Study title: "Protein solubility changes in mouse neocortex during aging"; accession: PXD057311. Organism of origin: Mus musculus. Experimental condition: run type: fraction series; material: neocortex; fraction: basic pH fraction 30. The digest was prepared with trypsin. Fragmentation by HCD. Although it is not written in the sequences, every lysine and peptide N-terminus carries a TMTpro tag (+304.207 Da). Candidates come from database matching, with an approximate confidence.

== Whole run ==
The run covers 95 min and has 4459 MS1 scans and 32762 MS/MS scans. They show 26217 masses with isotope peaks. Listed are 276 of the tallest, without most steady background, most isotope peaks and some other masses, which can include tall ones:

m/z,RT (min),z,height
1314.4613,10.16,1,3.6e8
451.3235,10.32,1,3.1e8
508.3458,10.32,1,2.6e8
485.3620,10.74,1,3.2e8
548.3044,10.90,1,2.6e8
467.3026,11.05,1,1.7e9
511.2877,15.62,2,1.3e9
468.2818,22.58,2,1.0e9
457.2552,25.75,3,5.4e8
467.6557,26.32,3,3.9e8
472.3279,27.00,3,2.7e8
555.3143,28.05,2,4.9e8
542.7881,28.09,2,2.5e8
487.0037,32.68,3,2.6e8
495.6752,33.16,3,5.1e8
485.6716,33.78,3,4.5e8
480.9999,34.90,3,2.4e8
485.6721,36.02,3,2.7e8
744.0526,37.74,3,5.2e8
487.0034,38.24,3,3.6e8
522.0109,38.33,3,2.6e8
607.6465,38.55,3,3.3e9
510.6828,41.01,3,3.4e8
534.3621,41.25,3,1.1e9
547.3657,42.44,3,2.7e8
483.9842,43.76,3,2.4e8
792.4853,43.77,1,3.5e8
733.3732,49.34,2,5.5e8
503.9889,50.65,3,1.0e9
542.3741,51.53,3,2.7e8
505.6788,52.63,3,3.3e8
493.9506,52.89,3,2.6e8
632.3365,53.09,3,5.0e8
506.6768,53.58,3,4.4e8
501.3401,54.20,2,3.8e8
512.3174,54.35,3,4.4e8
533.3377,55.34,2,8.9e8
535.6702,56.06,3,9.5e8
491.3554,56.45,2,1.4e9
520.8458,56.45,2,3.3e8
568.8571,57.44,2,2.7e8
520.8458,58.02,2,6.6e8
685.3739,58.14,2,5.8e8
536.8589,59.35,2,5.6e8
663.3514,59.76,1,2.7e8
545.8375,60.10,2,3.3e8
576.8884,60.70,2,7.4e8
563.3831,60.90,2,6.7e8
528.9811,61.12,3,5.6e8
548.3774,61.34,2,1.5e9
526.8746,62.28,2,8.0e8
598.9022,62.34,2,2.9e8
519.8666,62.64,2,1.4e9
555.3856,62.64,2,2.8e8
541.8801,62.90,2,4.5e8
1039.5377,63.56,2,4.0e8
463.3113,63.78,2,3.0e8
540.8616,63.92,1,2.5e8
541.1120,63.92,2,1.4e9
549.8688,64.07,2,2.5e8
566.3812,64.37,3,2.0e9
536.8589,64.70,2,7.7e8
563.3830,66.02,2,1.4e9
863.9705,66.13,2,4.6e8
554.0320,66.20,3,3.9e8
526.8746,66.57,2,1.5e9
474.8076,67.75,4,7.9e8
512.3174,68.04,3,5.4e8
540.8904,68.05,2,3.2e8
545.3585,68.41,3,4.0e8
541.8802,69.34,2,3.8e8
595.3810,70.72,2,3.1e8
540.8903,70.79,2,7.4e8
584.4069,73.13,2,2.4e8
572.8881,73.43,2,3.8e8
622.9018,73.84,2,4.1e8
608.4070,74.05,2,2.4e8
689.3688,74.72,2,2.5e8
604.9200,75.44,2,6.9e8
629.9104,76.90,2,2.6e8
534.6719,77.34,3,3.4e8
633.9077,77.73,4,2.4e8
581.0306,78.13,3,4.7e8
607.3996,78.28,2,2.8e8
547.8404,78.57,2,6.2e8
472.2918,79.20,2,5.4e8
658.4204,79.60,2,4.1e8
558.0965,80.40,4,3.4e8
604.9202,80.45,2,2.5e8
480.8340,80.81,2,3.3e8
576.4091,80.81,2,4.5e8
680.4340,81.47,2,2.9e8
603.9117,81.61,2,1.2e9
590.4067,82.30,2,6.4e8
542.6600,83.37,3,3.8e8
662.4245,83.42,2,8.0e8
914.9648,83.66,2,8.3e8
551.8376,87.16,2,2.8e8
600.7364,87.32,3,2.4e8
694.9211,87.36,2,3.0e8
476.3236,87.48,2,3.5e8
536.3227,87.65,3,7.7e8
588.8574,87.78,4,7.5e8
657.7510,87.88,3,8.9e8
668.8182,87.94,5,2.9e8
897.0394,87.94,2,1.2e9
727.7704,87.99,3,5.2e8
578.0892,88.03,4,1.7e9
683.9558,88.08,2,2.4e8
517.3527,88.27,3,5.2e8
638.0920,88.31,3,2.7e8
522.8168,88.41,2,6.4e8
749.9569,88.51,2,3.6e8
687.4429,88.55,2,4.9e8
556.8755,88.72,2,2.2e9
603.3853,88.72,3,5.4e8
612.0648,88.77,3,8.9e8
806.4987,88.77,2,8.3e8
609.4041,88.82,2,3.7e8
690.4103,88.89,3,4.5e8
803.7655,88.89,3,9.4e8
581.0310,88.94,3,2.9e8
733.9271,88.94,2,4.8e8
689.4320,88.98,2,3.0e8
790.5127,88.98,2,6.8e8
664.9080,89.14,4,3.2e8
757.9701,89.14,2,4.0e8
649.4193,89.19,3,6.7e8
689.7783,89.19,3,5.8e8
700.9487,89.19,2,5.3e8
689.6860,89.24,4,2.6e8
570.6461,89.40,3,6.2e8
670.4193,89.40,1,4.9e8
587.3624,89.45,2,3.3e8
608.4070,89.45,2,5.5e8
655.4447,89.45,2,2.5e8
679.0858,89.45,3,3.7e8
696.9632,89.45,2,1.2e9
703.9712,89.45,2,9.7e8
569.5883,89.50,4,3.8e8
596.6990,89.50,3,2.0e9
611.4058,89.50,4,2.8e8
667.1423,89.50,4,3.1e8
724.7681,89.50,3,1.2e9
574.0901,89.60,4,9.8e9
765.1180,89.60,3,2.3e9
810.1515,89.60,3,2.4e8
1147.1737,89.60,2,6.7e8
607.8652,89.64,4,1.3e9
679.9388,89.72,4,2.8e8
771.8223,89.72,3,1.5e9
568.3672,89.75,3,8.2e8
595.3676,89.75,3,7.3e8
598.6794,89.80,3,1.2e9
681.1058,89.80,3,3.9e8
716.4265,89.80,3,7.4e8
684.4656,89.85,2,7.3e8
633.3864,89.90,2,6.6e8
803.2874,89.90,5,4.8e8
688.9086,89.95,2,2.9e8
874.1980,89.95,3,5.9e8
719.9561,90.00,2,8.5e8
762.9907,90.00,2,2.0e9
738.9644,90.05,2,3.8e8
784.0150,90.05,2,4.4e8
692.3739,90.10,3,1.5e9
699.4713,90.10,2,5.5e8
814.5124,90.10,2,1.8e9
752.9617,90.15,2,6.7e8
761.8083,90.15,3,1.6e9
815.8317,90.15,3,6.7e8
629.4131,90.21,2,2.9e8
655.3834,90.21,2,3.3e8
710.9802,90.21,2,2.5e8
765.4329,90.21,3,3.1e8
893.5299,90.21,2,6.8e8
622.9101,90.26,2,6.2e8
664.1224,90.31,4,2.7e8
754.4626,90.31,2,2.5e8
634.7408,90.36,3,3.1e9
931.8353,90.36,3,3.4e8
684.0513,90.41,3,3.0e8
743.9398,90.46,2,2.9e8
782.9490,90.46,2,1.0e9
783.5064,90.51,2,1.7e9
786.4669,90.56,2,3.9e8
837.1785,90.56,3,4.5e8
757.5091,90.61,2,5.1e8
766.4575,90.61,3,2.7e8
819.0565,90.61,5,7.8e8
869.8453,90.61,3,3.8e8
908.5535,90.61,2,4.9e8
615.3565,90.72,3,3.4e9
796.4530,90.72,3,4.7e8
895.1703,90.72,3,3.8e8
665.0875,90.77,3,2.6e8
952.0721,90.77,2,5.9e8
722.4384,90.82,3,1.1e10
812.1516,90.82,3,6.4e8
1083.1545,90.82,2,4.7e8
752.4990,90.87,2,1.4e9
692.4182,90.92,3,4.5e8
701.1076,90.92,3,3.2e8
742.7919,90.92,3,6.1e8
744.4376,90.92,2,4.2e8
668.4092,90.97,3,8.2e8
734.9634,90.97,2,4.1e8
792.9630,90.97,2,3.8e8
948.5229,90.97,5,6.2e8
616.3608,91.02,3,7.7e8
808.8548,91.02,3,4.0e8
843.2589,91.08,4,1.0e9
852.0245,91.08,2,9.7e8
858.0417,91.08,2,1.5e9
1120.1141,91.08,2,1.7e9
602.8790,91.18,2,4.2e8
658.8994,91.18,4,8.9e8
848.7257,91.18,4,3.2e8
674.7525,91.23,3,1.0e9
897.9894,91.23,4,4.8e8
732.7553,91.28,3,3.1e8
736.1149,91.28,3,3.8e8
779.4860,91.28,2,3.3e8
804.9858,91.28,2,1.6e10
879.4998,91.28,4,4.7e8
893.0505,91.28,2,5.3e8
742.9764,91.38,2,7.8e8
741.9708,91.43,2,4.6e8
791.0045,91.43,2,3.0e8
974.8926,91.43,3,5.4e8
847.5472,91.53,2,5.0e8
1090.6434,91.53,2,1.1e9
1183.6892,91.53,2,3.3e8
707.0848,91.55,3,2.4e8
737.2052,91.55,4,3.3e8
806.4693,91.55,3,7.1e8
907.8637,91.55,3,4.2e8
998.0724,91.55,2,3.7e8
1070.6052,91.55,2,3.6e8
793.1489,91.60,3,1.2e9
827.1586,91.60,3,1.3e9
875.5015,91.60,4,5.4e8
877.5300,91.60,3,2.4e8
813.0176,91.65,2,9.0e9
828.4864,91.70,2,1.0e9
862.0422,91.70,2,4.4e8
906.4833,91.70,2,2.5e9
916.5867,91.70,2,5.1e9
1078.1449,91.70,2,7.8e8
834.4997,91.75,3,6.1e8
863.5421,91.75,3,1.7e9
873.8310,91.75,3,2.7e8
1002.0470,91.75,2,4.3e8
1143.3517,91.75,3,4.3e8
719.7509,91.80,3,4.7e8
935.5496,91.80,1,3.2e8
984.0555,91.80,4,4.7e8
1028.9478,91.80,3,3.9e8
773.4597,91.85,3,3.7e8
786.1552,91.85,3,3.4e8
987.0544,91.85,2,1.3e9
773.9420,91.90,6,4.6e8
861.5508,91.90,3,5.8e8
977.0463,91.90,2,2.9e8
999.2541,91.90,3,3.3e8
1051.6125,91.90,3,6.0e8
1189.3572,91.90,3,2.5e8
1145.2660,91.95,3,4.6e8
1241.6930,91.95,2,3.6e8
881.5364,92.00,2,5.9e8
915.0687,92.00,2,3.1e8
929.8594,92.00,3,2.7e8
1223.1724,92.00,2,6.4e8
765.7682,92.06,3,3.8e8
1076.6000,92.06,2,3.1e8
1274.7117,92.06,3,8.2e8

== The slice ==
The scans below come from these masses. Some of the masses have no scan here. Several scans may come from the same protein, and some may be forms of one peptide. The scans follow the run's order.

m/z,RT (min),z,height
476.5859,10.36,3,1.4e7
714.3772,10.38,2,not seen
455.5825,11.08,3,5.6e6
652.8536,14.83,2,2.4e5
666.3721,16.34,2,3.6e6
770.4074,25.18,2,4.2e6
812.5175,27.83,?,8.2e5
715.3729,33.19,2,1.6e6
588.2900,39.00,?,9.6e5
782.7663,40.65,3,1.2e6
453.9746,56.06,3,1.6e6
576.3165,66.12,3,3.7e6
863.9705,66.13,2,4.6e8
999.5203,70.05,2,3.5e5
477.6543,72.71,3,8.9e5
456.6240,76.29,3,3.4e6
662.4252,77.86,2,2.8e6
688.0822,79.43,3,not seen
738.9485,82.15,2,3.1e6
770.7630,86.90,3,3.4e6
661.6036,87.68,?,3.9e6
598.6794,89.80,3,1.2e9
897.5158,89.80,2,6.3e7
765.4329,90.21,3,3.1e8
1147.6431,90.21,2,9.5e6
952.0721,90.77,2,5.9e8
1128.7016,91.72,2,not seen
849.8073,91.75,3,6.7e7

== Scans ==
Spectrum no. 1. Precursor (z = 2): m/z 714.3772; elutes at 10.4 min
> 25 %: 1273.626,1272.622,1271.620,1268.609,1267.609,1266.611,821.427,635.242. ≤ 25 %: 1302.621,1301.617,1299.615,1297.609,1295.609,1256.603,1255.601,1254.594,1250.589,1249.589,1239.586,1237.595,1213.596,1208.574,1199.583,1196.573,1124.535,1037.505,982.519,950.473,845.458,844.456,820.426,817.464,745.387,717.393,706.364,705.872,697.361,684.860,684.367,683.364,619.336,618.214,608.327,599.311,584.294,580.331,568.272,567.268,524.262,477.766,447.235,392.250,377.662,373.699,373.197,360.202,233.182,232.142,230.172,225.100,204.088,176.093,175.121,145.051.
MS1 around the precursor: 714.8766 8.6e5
Best candidate: SSEHVHSQGR
Est. probability: 90%
Source protein: ER membrane protein complex subunit 1 (Emc1, Q8C7X2)
Peak assignments: b4+ (745.387), y1+ (175.121), y5+ (584.294), b3+ (608.327), y7+ (820.426), b5+ isotope (845.458), y4+ (447.235), b5+ (844.456), y3+ (360.202), y5-NH3+ (567.268), y2+ (232.142), b1+ (392.250), y6+ (683.364), a4+ (717.393), a3+ (580.331)

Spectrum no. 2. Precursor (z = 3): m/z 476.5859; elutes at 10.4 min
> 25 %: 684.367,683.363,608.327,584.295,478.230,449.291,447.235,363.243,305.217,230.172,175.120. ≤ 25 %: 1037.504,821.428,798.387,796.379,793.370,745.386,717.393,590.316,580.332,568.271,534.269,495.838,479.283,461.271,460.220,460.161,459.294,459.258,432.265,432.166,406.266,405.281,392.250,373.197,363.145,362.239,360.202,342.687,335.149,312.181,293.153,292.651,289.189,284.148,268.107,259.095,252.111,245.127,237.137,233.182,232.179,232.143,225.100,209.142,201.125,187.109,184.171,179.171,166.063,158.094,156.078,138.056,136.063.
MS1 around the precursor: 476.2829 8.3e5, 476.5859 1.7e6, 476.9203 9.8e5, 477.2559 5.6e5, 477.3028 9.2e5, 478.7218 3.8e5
Same neutral mass as scan 1, at another charge and at about the same time. Shared peaks include that scan's b3+, b4+, y1+, y2+, y3+, y4+, y5+ and y6+.
Best candidate: SSEHVHSQGR
Est. probability: 99%
Source protein: ER membrane protein complex subunit 1 (Emc1, Q8C7X2)
Peak assignments: b3+ (608.327), y5+ (584.295), y1+ (175.120), y4+ (447.235), y6+ (683.363), cleaved tag (305.217), b4++ (373.197), b4+ (745.386), a3+ (580.332), y1-NH3+ (158.094), int HS (225.100), y2+ (232.143), a4+ (717.393), b2+ (479.283), int HV (237.137), int HV-CO (209.142), y5++ (292.651), y3+ (360.202), b3-H2O+ (590.316), b1+ (392.250), b2-H2O+ (461.271)

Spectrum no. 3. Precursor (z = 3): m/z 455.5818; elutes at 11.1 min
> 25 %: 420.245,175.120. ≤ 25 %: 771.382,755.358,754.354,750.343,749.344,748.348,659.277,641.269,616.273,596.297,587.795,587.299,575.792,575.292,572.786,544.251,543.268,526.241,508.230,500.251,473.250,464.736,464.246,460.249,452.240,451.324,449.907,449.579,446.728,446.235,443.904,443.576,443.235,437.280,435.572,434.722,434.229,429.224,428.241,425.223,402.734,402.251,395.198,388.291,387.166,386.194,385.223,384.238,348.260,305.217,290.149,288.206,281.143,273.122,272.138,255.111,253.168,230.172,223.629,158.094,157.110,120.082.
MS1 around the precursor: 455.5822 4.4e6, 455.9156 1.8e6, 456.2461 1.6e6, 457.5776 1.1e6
Best candidate: DLRDDRDR
Est. probability: 98%
Source protein: Eukaryotic translation initiation factor 3 subunit A (Eif3a, P23116)
Peak assignments: y1+ (175.120), b1+ (420.245), y7-H2O++ (464.246), y7-NH3++ (464.736), int LRDD (500.251), y1-NH3+ (158.094), y2-H2O+ (272.138), y3-H2O+ (428.241), y2+ (290.149), int LRD (385.223), cleaved tag (305.217), y4++ (281.143), y1-H2O+ (157.110), parent-H2O+++ (449.579), b7-NH3++ (587.299), y4-H2O+ (543.268), y2-NH3+ (273.122), b4++ (402.734), int RDD (387.166), y7++ (473.250), parent-NH3+++ (449.907), y3++ (223.629), y3-NH3+ (429.224), b5++ (460.249), y4-NH3+ (544.251), y5-NH3+ (659.277)

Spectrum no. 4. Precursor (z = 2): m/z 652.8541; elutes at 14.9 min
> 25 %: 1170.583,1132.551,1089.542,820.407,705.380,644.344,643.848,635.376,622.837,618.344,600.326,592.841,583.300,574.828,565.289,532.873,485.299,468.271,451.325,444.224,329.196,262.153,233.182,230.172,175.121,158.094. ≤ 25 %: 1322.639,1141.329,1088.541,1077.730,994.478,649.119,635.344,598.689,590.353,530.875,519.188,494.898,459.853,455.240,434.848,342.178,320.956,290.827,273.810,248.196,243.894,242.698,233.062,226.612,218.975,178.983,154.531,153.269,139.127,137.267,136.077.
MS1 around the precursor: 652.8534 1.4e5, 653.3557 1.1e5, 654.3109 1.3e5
Best candidate: GLDDDRGPR
Est. probability: 98%
Source protein: Eukaryotic translation initiation factor 3 subunit A (Eif3a, P23116)
Peak assignments: y4+ (485.299), y1+ (175.121), y3+ (329.196), parent-NH3++ (644.344), parent-H2O++ (643.848), y4-NH3+ (468.271), y5-NH3+ (583.300), b5+ (820.407), y1-NH3+ (158.094), b4+ (705.380), y5+ (600.326), b3+ (590.353)

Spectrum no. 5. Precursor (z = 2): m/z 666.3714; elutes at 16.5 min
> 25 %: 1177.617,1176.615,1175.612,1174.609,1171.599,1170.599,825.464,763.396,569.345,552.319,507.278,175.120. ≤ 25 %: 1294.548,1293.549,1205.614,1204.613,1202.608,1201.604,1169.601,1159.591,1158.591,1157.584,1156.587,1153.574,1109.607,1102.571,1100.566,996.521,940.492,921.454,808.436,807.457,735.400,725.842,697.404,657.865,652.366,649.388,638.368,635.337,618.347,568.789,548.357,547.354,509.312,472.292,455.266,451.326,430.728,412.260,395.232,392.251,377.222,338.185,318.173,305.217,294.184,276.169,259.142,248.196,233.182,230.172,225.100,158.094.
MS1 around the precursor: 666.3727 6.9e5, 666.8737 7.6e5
Best candidate: SDQQPPVTR
Est. probability: 99%
Source protein: Inositol polyphosphate-4-phosphatase type I A (Inpp4a, Q9EPW0)
Peak assignments: y7+ (825.464), y5+ (569.345), y1+ (175.120), b4+ (763.396), y5-NH3+ (552.319), b2+ (507.278), b3+ (635.337), a4+ (735.400), y7-NH3+ (808.436), int PPV (294.184), cleaved tag (305.217), y2+ (276.169), y6+ (697.404), y8+ (940.492), int PPVT (395.232), y1-NH3+ (158.094), y7-H2O+ (807.457), y4-NH3+ (455.266), b1+ (392.251), y2-NH3+ (259.142), y4+ (472.292)

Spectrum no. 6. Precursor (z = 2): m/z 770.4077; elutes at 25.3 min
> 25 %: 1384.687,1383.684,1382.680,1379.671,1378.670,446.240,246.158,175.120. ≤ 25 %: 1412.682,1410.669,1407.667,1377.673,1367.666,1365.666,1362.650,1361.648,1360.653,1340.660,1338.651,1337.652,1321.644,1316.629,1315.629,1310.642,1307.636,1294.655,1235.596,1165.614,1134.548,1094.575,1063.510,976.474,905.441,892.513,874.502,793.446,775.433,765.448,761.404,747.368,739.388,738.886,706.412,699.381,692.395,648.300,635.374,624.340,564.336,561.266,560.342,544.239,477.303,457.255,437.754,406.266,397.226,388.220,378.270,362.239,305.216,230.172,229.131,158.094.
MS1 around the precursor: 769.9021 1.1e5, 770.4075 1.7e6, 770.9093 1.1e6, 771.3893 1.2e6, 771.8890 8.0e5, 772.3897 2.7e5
Best candidate: TASAGTVSDAEAR
Est. probability: 99%
Source protein: Ras association (RalGDS/AF-6) and pleckstrin homology domains 1 (Raph1, F2Z3U3)
Peak assignments: y4+ (446.240), y2+ (246.158), y1+ (175.120), y12+ (1134.548), b1+ (406.266), b9+ (1094.575), b6+ (793.446), y9+ (905.441), y11+ (1063.510), b2+ (477.303), b4+ (635.374), b3+ (564.336), b7+ (892.513), y1-NH3+ (158.094), parent-H2O++ (761.404), y2-NH3+ (229.131), b6-H2O+ (775.433), b5+ (692.395), cleaved tag (305.216), y10+ (976.474), y6+ (648.300), b11+ (1294.655), y7+ (747.368), y5+ (561.266), a1+ (378.270), b7-H2O+ (874.502), y5-NH3+ (544.239), a6+ (765.448), b10+ (1165.614)

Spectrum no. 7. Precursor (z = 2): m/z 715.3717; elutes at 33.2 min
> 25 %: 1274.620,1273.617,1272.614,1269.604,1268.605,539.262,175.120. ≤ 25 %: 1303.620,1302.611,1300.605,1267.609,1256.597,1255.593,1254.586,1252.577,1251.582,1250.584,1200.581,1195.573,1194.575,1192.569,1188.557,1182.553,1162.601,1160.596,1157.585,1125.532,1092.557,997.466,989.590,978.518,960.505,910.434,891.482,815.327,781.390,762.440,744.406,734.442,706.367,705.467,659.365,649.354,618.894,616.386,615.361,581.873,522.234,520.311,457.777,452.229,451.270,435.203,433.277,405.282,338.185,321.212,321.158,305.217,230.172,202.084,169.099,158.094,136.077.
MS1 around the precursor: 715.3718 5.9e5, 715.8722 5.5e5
Best candidate: QSELESNYR
Est. probability: 99%
Source protein: Protein OS-9 (Os9, Q8K2C7)
Peak assignments: y1+ (175.120), y4+ (539.262), b3+ (649.354), y6+ (781.390), b5+ (891.482), y8+ (997.466), immonium Y (136.077), b4+ (762.440), y1-NH3+ (158.094), y2-NH3+ (321.158), b1+ (433.277), cleaved tag (305.217), y2+ (338.185), b7+ (1092.557), parent-H2O++ (706.367), y3-NH3+ (435.203), y4-NH3+ (522.234), y7+ (910.434), a4+ (734.442), a1+ (405.282), b6+ (978.518), y3+ (452.229), b2+ (520.311), b6-H2O+ (960.505)

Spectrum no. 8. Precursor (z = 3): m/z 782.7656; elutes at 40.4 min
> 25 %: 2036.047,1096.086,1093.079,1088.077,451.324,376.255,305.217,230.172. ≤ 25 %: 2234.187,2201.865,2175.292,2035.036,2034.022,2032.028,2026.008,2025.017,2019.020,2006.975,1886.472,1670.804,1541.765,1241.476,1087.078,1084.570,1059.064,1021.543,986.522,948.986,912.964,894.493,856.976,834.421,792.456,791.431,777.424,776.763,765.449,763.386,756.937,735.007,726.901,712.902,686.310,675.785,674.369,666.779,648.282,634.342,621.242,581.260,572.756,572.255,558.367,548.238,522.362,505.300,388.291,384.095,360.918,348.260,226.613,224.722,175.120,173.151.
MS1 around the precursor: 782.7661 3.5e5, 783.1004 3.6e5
Best candidate: AEEEAGKEENEAK
Est. probability: 99%
Source protein: Transmembrane protein 132A (Tmem132a, Q922P8)
Peak assignments: y1+ (451.324), b1+ (376.255), cleaved tag (305.217), y4+ (765.449), y2+ (522.362), b4+ (763.386), b2+ (505.300), y9++ (792.456), y5+ (894.493), b8++ (726.901), y8++ (756.937), b5+ (834.421), b3+ (634.342), y10++ (856.976), a1+ (348.260), parent-H2O+++ (776.763), b11++ (912.964), b9++ (791.431)

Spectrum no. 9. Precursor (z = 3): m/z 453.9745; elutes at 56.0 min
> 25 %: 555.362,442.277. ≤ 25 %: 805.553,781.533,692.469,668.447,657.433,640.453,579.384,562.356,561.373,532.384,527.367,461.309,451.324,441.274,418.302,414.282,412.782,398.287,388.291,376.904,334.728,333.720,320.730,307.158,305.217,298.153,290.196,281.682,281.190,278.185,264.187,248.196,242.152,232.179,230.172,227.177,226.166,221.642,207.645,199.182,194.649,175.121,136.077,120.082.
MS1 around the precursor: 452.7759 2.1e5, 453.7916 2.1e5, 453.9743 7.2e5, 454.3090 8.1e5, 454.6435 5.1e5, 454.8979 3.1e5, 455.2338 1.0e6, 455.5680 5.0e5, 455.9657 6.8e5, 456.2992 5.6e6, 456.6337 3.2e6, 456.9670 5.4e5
Best candidate: no confident match

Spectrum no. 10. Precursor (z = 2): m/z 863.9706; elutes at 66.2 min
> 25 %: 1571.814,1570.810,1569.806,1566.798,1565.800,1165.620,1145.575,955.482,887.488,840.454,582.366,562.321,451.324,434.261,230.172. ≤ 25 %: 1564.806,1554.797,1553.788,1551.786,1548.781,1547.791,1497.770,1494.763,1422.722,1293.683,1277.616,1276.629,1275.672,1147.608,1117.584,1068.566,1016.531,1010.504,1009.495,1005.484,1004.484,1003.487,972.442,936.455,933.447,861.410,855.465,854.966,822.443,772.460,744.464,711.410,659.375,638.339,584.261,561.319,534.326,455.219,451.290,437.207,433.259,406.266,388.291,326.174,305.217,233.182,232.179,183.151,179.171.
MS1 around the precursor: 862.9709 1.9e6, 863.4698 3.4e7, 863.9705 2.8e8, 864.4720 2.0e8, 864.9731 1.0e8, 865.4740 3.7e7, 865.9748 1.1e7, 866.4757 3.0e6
Best candidate: EQPLDEEMK
Est. probability: 99%
Source protein: Sodium/potassium-transporting ATPase subunit alpha-3 (Atp1a3, Q6PIC6)
Peak assignments: b2+ (562.321), b1+ (434.261), y7+ (1165.620), b5+ (887.488), y4+ (840.454), y1+ (451.324), y2+ (582.366), b7+ (1145.575), y5+ (955.482), a2+ (534.326), cleaved tag (305.217), y3+ (711.410), b6+ (1016.531), b4+ (772.460), a1+ (406.266), y8+ (1293.683), a4+ (744.464), y4-H2O+ (822.443), int PLDEE (584.261), a7+ (1117.584), y8-H2O+ (1275.672), b3+ (659.375), parent-NH3++ (855.465), y8-H2O++ (638.339), int PLDE (455.219), y6+ (1068.566), y7-H2O+ (1147.608), parent-H2O++ (854.966), int PLD (326.174)

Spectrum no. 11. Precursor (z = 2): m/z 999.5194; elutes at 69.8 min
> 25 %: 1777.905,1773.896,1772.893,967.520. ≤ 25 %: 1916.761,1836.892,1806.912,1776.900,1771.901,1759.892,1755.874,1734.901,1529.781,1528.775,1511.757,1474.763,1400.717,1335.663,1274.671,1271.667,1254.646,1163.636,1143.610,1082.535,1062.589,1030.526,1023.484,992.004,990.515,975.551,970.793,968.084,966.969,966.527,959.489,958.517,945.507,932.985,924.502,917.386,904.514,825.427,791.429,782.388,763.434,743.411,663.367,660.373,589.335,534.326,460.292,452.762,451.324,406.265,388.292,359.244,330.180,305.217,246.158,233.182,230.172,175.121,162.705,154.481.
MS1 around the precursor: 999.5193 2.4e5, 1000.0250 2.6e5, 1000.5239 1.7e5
Best candidate: TQEQLASEM(ox)AELTAR
Est. probability: 99%
Source protein: Moesin (Msn, P26041)
Peak assignments: parent-CH4SO++ (967.520), y1+ (175.121), b4+ (791.429), b6+ (975.551), b5+ (904.514), b1+ (406.265), b3+ (663.367), cleaved tag (305.217), b2+ (534.326), y11-CH4SO+ (1143.610), y4+ (460.292), y7-CH4SO+ (743.411), y14-CH4SO+ isotope (1529.781), y2+ (246.158), y10-CH4SO+ (1030.526), y12-CH4SO+ (1271.667), y6+ (660.373), y14-CH4SO+ (1528.775), y9-CH4SO+ (959.489), b7+ (1062.589), b6-NH3+ (958.517), parent-H2O++ (990.515), a4+ (763.434), y3-NH3+ (330.180), y13-CH4SO+ (1400.717), y5+ (589.335), y12+ (1335.663), b9-CH4SO+ (1274.671), y9+ (1023.484)

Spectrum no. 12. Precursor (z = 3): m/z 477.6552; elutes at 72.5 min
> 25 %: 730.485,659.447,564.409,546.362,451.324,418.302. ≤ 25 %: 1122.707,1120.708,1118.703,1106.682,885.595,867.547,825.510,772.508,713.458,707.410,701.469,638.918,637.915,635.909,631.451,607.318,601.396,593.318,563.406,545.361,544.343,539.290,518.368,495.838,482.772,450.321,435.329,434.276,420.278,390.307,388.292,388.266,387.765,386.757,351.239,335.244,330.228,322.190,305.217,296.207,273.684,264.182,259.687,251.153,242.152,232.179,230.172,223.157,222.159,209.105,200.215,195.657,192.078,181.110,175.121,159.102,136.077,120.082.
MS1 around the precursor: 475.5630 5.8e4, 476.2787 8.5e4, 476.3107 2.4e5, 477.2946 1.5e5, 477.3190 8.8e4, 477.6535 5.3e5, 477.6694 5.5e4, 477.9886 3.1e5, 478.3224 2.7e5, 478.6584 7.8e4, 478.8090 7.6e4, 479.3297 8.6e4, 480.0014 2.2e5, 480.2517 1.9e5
Best candidate: LQIAHLK
Est. probability: 35%
Other possibilities: LQLAHLK - 30%; IQLAHLK - 30%
Source protein: DNA replication ATP-dependent helicase/nuclease DNA2 (Dna2, Q6ZQJ5) (or a close relative)
Peak assignments under the best match: b2+ (546.362), y1+ (451.324), b4+ (730.485), y2+ (564.409), b3+ (659.447), b1+ (418.302), y3+ (701.469), cleaved tag (305.217), y3++ (351.239), a1+ (390.307), a3+ (631.451), y4+ (772.508), int HL-CO (223.157), int HL (251.153), int AH-CO (181.110), int AH (209.105), b5++ (434.276), int IAH (322.190), a2+ (518.368), y4++ (386.757), int QI (242.152), b5+ (867.547), y5+ (885.595), b4-NH3+ (713.458)

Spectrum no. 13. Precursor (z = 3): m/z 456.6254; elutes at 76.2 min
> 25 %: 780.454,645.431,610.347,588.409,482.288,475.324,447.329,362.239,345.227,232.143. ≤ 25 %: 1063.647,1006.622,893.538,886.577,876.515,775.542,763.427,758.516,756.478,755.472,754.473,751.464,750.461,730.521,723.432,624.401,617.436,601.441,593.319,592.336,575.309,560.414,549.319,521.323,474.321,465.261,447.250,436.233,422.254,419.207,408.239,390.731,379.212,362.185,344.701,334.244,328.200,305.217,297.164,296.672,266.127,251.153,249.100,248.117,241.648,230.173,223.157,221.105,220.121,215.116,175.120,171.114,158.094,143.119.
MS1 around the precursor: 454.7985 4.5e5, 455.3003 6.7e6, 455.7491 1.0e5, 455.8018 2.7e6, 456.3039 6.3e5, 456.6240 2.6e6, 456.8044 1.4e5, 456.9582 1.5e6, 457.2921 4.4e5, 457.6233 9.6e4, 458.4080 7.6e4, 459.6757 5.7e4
Best candidate: GLLGLQHLGR
Est. probability: 99%
Source protein: 8-oxo-dGDP phosphatase NUDT18 (Nudt18, Q3U2V3)
Peak assignments: b4+ (645.431), b2+ (475.324), y4+ (482.288), y3+ (345.227), b1+ (362.239), y7+ (780.454), y5+ (610.347), a2+ (447.329), y2+ (232.143), b3+ (588.409), y5-NH3+ (593.319), y1+ (175.120), b5+ (758.516), y4++ (241.648), int HL (251.153), y8+ (893.538), int LG-CO (143.119), y6+ (723.432), int HL-CO (223.157), y1-NH3+ (158.094), a5+ (730.521), y5-NH3++ (297.164), y4-NH3+ (465.261), y7-NH3+ (763.427), b6+ (886.577), a3+ (560.414), y2-NH3+ (215.116), int LQH (379.212), int LG (171.114), y3-NH3+ (328.200), int GLQH (436.233), int QH (266.127), y9+ (1006.622), cleaved tag (305.217), y7++ (390.731), a1+ (334.244), a4+ (617.436), y8-NH3+ (876.515)

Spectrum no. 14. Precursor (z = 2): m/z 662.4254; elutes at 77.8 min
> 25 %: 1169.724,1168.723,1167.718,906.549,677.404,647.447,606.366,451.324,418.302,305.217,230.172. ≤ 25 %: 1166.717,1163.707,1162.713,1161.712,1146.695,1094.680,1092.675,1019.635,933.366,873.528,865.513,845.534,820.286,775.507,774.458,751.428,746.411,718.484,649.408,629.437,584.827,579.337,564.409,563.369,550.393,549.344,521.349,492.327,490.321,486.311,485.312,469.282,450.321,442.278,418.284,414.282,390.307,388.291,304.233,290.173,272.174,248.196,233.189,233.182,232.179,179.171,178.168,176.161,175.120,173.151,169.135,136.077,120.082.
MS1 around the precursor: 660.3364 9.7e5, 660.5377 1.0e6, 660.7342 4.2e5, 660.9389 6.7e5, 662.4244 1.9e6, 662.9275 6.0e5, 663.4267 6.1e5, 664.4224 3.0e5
Best candidate: LMGAPVK
Est. probability: 99%
Source protein: Tyrosine-protein kinase receptor TYRO3 (Tyro3, P55144)
Peak assignments: y3+ (647.447), b4+ (677.404), b1+ (418.302), y1+ (451.324), b3+ (606.366), cleaved tag (305.217), y6+ (906.549), a1+ (390.307), b2+ (549.344), y5+ (775.507), a4+ (649.408), b6+ (873.528), y4+ (718.484), y2+ (550.393), b5+ (774.458), a6+ (845.534), a2+ (521.349), y3-H2O+ (629.437)

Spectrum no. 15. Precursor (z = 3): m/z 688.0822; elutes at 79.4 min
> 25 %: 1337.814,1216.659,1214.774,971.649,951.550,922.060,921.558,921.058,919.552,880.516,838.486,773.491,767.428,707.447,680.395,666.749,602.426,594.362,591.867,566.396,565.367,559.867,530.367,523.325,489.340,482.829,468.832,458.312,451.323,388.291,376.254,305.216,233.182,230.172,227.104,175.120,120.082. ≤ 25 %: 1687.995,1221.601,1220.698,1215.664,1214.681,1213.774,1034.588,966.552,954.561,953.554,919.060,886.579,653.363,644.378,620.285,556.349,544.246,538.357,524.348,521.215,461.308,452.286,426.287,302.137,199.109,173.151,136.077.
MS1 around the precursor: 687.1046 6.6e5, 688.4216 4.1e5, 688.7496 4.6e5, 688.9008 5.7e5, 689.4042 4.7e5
Best candidate: KNIM(ox)ALSDGGK
Est. probability: 99%
Source protein: Calbindin (Calb1, P12658)
Peak assignments: y3+ (565.367), y5+ (767.428), cleaved tag (305.216), y1+ (451.323), y7+ (951.550), b3++ (482.829), parent-CH4SO+++ (666.749), y4+ (680.395), y6+ (880.516), b5++ (591.867), b2++ (426.287), y8-CH4SO+ (1034.588), b4++ (556.349)

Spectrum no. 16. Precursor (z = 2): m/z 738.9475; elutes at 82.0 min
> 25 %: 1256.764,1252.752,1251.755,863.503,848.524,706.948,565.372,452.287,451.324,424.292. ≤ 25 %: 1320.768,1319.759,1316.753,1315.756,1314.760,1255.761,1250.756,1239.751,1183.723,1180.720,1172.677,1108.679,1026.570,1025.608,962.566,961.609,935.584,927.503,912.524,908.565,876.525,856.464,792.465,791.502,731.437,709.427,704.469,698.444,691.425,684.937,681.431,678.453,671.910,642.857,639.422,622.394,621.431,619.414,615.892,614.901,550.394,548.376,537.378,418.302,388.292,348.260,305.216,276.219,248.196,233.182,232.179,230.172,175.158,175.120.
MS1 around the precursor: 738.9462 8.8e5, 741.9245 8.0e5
Best candidate: FLGSM(ox)AVK
Est. probability: 99%
Source protein: DCC-interacting protein 13-beta (Appl2, Q8K3G9)
Peak assignments: parent-CH4SO++ (706.948), b1+ (452.287), y1+ (451.324), b2+ (565.372), a1+ (424.292), y6-CH4SO+ (848.524), b6-CH4SO+ (863.503), y2+ (550.394), y7-CH4SO+ (961.609), cleaved tag (305.216), b4+ (709.427), b7-CH4SO+ (962.566), y3+ (621.431), b3+ (622.394), b5-CH4SO+ (792.465), y4-CH4SO+ (704.469), a2+ (537.378), a4+ (681.431), y5-CH4SO+ (791.502), b6+ (927.503), y6+ (912.524), y7+ (1025.608), b5+ (856.464), b7+ (1026.570)

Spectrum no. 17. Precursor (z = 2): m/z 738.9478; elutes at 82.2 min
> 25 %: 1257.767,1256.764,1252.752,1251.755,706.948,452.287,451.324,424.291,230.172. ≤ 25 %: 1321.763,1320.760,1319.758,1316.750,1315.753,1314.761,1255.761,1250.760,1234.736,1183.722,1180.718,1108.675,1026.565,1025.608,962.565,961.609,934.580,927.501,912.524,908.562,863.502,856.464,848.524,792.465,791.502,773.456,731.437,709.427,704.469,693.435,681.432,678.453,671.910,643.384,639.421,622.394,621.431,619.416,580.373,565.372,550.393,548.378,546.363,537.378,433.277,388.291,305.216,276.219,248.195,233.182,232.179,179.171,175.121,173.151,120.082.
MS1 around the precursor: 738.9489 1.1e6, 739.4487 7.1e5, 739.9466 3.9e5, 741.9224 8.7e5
Same precursor as scan 16 and at about the same time. Recurring here: that scan's b5+, b6+, b7+, y1+, y2+, y3+, y6+ and y7+.
Best candidate: FLGSM(ox)AVK
Est. probability: 99%
Source protein: DCC-interacting protein 13-beta (Appl2, Q8K3G9)
Peak assignments: parent-CH4SO++ (706.948), y1+ (451.324), b1+ (452.287), a1+ (424.291), b2+ (565.372), cleaved tag (305.216), b6-CH4SO+ (863.502), y3+ (621.431), y7-CH4SO+ (961.609), y6-CH4SO+ (848.524), y2+ (550.393), b4+ (709.427), y4-CH4SO+ (704.469), a4+ (681.432), b3+ (622.394), b5-CH4SO+ (792.465), y5-CH4SO+ (791.502), b6+ (927.501), a2+ (537.378), b7+ (1026.565), immonium F (120.082), y6+ (912.524), y7+ (1025.608), b5+ (856.464)

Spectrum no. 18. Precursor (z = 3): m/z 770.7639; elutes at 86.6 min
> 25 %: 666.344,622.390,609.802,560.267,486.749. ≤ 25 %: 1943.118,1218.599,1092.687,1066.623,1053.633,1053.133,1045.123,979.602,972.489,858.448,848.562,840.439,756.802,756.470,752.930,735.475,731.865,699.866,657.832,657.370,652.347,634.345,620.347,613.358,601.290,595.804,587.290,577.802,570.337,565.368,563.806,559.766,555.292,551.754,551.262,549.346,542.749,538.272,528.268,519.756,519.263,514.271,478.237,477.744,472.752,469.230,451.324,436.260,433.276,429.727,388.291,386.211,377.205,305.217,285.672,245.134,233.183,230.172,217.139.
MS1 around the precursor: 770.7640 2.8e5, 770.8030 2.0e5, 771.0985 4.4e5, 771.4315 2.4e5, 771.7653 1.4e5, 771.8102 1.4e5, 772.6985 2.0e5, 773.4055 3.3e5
Best candidate: QHSNSNM(ox)VIMLIGNK
Est. probability: 99%
Source protein: Ras-related protein Rab-2A (Rab2a, P53994)
Peak assignments: b7++ (560.267), b8++ (609.802), y3+ (622.390), b6++ (486.749), b9++ (666.344), y4+ (735.475), y1+ (451.324), b6-H2O++ (477.744), y6+ (979.602), y2+ (565.368), b7-NH3++ (551.754), y5+ (848.562), b7-H2O++ (551.262), cleaved tag (305.217), b1+ (433.276), b4++ (386.211), b2+ (570.337), b3+ (657.370), b8-NH3++ (601.290), b6+ (972.489), b5++ (429.727), b9-NH3++ (657.832), int IM-CO (217.139), y7+ (1092.687), int IM (245.134), b8+ (1218.599), b4-H2O++ (377.205), b10++ (731.865), b6-NH3++ (478.237), b5+ (858.448), b5-H2O+ (840.439), b2++ (285.672)

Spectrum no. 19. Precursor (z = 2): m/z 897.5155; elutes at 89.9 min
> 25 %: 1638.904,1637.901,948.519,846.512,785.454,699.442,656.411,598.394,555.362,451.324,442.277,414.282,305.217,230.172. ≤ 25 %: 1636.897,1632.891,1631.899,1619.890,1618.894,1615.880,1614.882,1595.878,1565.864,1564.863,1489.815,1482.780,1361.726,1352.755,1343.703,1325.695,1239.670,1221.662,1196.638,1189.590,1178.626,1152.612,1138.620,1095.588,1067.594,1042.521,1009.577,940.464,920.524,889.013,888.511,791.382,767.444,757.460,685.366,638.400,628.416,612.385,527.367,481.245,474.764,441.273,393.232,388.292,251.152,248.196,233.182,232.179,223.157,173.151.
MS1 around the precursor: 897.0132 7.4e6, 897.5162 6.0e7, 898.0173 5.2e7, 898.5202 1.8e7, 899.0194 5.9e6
Best candidate: HLTEYFTFK
Est. probability: 99%
Source protein: Protein phosphatase 3 catalytic subunit alpha (Ppp3ca, P63328) (or a close relative)
Peak assignments: b1+ (442.277), y1+ (451.324), b4+ (785.454), b2+ (555.362), b5+ (948.519), y3+ (699.442), a1+ (414.282), y2+ (598.394), y4+ (846.512), cleaved tag (305.217), b3+ (656.411), y7+ (1239.670), b6+ (1095.588), y5+ (1009.577), a5+ (920.524), y8+ (1352.755), b7-H2O+ (1178.626), y6+ (1138.620), b7+ (1196.638), a2+ (527.367), a4+ (757.460), b4-H2O+ (767.444), b8+ (1343.703), a6+ (1067.594), b3-H2O+ (638.400), b8-H2O+ (1325.695), parent-H2O++ isotope (889.013), parent-H2O++ (888.511), a3+ (628.416), b4++ (393.232), y7-H2O+ (1221.662), b5++ (474.764)

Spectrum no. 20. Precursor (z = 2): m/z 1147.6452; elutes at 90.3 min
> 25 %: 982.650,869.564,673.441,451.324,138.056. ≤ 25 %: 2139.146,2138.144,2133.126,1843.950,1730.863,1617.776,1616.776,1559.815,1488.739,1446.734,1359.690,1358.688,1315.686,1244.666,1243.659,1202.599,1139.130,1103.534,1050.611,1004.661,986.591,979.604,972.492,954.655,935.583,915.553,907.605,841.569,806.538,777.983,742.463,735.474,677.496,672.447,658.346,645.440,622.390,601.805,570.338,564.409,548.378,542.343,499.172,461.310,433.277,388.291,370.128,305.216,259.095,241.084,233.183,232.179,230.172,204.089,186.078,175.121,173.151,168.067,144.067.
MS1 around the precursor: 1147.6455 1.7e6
Against scan 18, this peptide measures about 15.99 Da lighter. Shared peaks include that scan's b1+, b2+, b6+, y1+, y3+, y4+ and y6+. Shifted by that mass, divided by the ion's charge: that scan's b8+ to 1202.599, b8++ to 601.805, b9++ to 658.346.
Best candidate: QHSNSNMVIMLIGNK
Est. probability: 99%
Source protein: Ras-related protein Rab-2A (Rab2a, P53994)
Peak assignments: y1+ (451.324), cleaved tag (305.216), y3+ (622.390), b14+ (1843.950), b8+ (1202.599), b9+ (1315.686), b7+ (1103.534), b1+ (433.277), parent-NH3++ (1139.130), b10+ (1446.734), b8++ (601.805), y6+ (979.604), b6+ (972.492), b2+ (570.338), y4+ (735.474), b11+ (1559.815), a2+ (542.343), b9++ (658.346)

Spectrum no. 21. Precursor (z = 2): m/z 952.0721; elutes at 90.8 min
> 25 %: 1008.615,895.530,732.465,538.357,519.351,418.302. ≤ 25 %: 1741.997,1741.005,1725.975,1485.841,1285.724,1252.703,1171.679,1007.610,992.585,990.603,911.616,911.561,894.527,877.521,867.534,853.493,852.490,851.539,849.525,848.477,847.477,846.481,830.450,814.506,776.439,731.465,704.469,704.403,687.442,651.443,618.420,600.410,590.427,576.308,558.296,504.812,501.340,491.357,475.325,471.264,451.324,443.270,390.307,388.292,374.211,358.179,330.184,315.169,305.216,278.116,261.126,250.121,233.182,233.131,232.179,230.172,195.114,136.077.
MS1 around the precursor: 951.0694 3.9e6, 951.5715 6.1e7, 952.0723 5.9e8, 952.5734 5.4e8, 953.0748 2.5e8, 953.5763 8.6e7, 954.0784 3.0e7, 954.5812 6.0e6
Best candidate: ITVNYPPYISK
Est. probability: 99%
Source protein: Opioid binding protein/cell adhesion molecule-like (Opcml, G5E8G3)
Peak assignments: y6+ (1008.615), b4+ (732.465), b5+ (895.530), b1+ (418.302), y2+ (538.357), b2+ (519.351), y5+ (911.561), a5+ (867.534), y3+ (651.443), b3+ (618.420), a1+ (390.307), cleaved tag (305.216), y1+ (451.324), int PPYI (471.264), int YPP (358.179), y7+ (1171.679), a4+ (704.469), y6++ (504.812), b3-H2O+ (600.410), immonium Y (136.077), y4+ (814.506), a3+ (590.427), int YP (261.126), int TVN (315.169), b2-H2O+ (501.340), int PPYIS (558.296), int YP-CO (233.131), y8+ (1285.724), y6-H2O+ (990.603), b8+ (1252.703), int PYI (374.211), y10+ (1485.841), int NY-CO (250.121), a2+ (491.357), b6+ (992.585), y5-NH3+ (894.527), int PP (195.114), b5-H2O+ (877.521), int NY (278.116)

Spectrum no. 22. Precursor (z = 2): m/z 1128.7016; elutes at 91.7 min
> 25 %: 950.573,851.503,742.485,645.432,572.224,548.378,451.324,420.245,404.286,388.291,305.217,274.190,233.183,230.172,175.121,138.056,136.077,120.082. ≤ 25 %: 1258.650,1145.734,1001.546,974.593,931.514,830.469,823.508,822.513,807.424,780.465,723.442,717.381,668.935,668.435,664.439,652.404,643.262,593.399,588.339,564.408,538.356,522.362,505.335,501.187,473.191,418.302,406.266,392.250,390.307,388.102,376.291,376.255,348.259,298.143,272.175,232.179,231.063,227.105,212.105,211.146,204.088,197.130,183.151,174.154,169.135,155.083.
Best candidate: TVFAGAVPVLPASPPPK
Est. probability: 90%
Source protein: Epidermal growth factor receptor substrate 15-like 1 (Eps15l1, Q60902)
Peak assignments: y1+ (451.324), cleaved tag (305.217), y4+ (742.485), y2+ (548.378), b6+ (851.503), immonium F (120.082), y3+ (645.432), b7+ (950.573), b2+ (505.335), b1+ (406.266), a6+ (823.508), b3+ (652.404), b5+ (780.465), b4+ (723.442)

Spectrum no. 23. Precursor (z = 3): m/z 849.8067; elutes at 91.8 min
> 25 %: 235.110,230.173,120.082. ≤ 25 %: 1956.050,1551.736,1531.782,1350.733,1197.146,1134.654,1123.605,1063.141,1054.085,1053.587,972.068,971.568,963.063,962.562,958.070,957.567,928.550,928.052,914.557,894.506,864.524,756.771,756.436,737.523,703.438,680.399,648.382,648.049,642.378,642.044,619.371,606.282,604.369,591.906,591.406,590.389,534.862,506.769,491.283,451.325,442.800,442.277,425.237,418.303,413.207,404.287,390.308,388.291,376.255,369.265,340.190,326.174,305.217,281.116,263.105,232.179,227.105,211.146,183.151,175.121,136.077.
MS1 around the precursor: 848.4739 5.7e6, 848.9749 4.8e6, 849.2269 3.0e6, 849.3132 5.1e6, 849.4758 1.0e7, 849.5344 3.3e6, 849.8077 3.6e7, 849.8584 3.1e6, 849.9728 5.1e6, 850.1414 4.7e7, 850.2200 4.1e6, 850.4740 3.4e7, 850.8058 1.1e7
Best candidate: KFLALMREEGASPLDFD
Est. probability: 90%
Source protein: Vesicle-fusing ATPase (Nsf, P46460)
Peak assignments: immonium F (120.082), b12++ isotope (972.068), int PLD (326.174), y2+ (281.116), cleaved tag (305.217), b11++ isotope (928.550), b12++ (971.568), y2-H2O+ (263.105), b12-H2O++ isotope (963.063), b11++ (928.052), y5+ (606.282), int SPLD (413.207), b1++ (369.265), b4++ (534.862), b5++ isotope (591.906), b2++ (442.800), b5++ (591.406), b1+ (737.523), b12-H2O++ (962.562)

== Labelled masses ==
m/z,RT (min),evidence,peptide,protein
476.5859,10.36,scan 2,SSEHVHSQGR,Emc1
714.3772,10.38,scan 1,SSEHVHSQGR,Emc1
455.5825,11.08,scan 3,DLRDDRDR,Eif3a
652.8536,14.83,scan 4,GLDDDRGPR,Eif3a
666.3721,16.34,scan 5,SDQQPPVTR,Inpp4a
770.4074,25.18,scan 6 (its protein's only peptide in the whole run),TASAGTVSDAEAR,Raph1 (rests on one peptide)
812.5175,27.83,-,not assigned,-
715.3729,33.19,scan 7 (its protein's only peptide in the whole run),QSELESNYR,Os9 (rests on one peptide)
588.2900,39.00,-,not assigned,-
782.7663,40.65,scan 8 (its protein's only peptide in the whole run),AEEEAGKEENEAK,Tmem132a (rests on one peptide)
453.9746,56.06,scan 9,not assigned,-
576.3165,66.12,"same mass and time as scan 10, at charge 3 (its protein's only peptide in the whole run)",EQPLDEEMK,Atp1a3 (rests on one peptide)
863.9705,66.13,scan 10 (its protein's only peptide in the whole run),EQPLDEEMK,Atp1a3 (rests on one peptide)
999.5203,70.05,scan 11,TQEQLASEM(ox)AELTAR,Msn
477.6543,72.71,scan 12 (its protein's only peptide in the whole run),LQIAHLK (I or L uncertain),Dna2 (or a close relative) (rests on one peptide)
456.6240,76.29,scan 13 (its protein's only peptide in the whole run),GLLGLQHLGR,Nudt18 (rests on one peptide)
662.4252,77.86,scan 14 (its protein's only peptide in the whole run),LMGAPVK,Tyro3 (rests on one peptide)
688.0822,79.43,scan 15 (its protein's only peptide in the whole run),KNIM(ox)ALSDGGK,Calb1 (rests on one peptide)
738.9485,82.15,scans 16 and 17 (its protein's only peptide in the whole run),FLGSM(ox)AVK,Appl2 (rests on one peptide)
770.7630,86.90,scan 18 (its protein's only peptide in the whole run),QHSNSNM(ox)VIMLIGNK,Rab2a (rests on one peptide)
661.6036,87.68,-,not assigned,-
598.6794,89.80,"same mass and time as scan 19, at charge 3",HLTEYFTFK,Ppp3ca (or a close relative)
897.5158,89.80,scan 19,HLTEYFTFK,Ppp3ca (or a close relative)
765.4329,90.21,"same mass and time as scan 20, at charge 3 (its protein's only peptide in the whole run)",QHSNSNMVIMLIGNK,Rab2a (rests on one peptide)
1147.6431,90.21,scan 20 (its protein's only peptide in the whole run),QHSNSNMVIMLIGNK,Rab2a (rests on one peptide)
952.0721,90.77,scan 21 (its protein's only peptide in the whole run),ITVNYPPYISK,Opcml (rests on one peptide)
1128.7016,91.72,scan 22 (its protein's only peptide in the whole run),TVFAGAVPVLPASPPPK,Eps15l1 (rests on one peptide)
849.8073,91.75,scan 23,KFLALMREEGASPLDFD,Nsf

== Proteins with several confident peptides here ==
- Scans 3 and 4: 2 peptides of Eukaryotic translation initiation factor 3 subunit A (Eif3a, P23116). These scans cover residues 961-969 and 1252-1259 of its 1344 residues.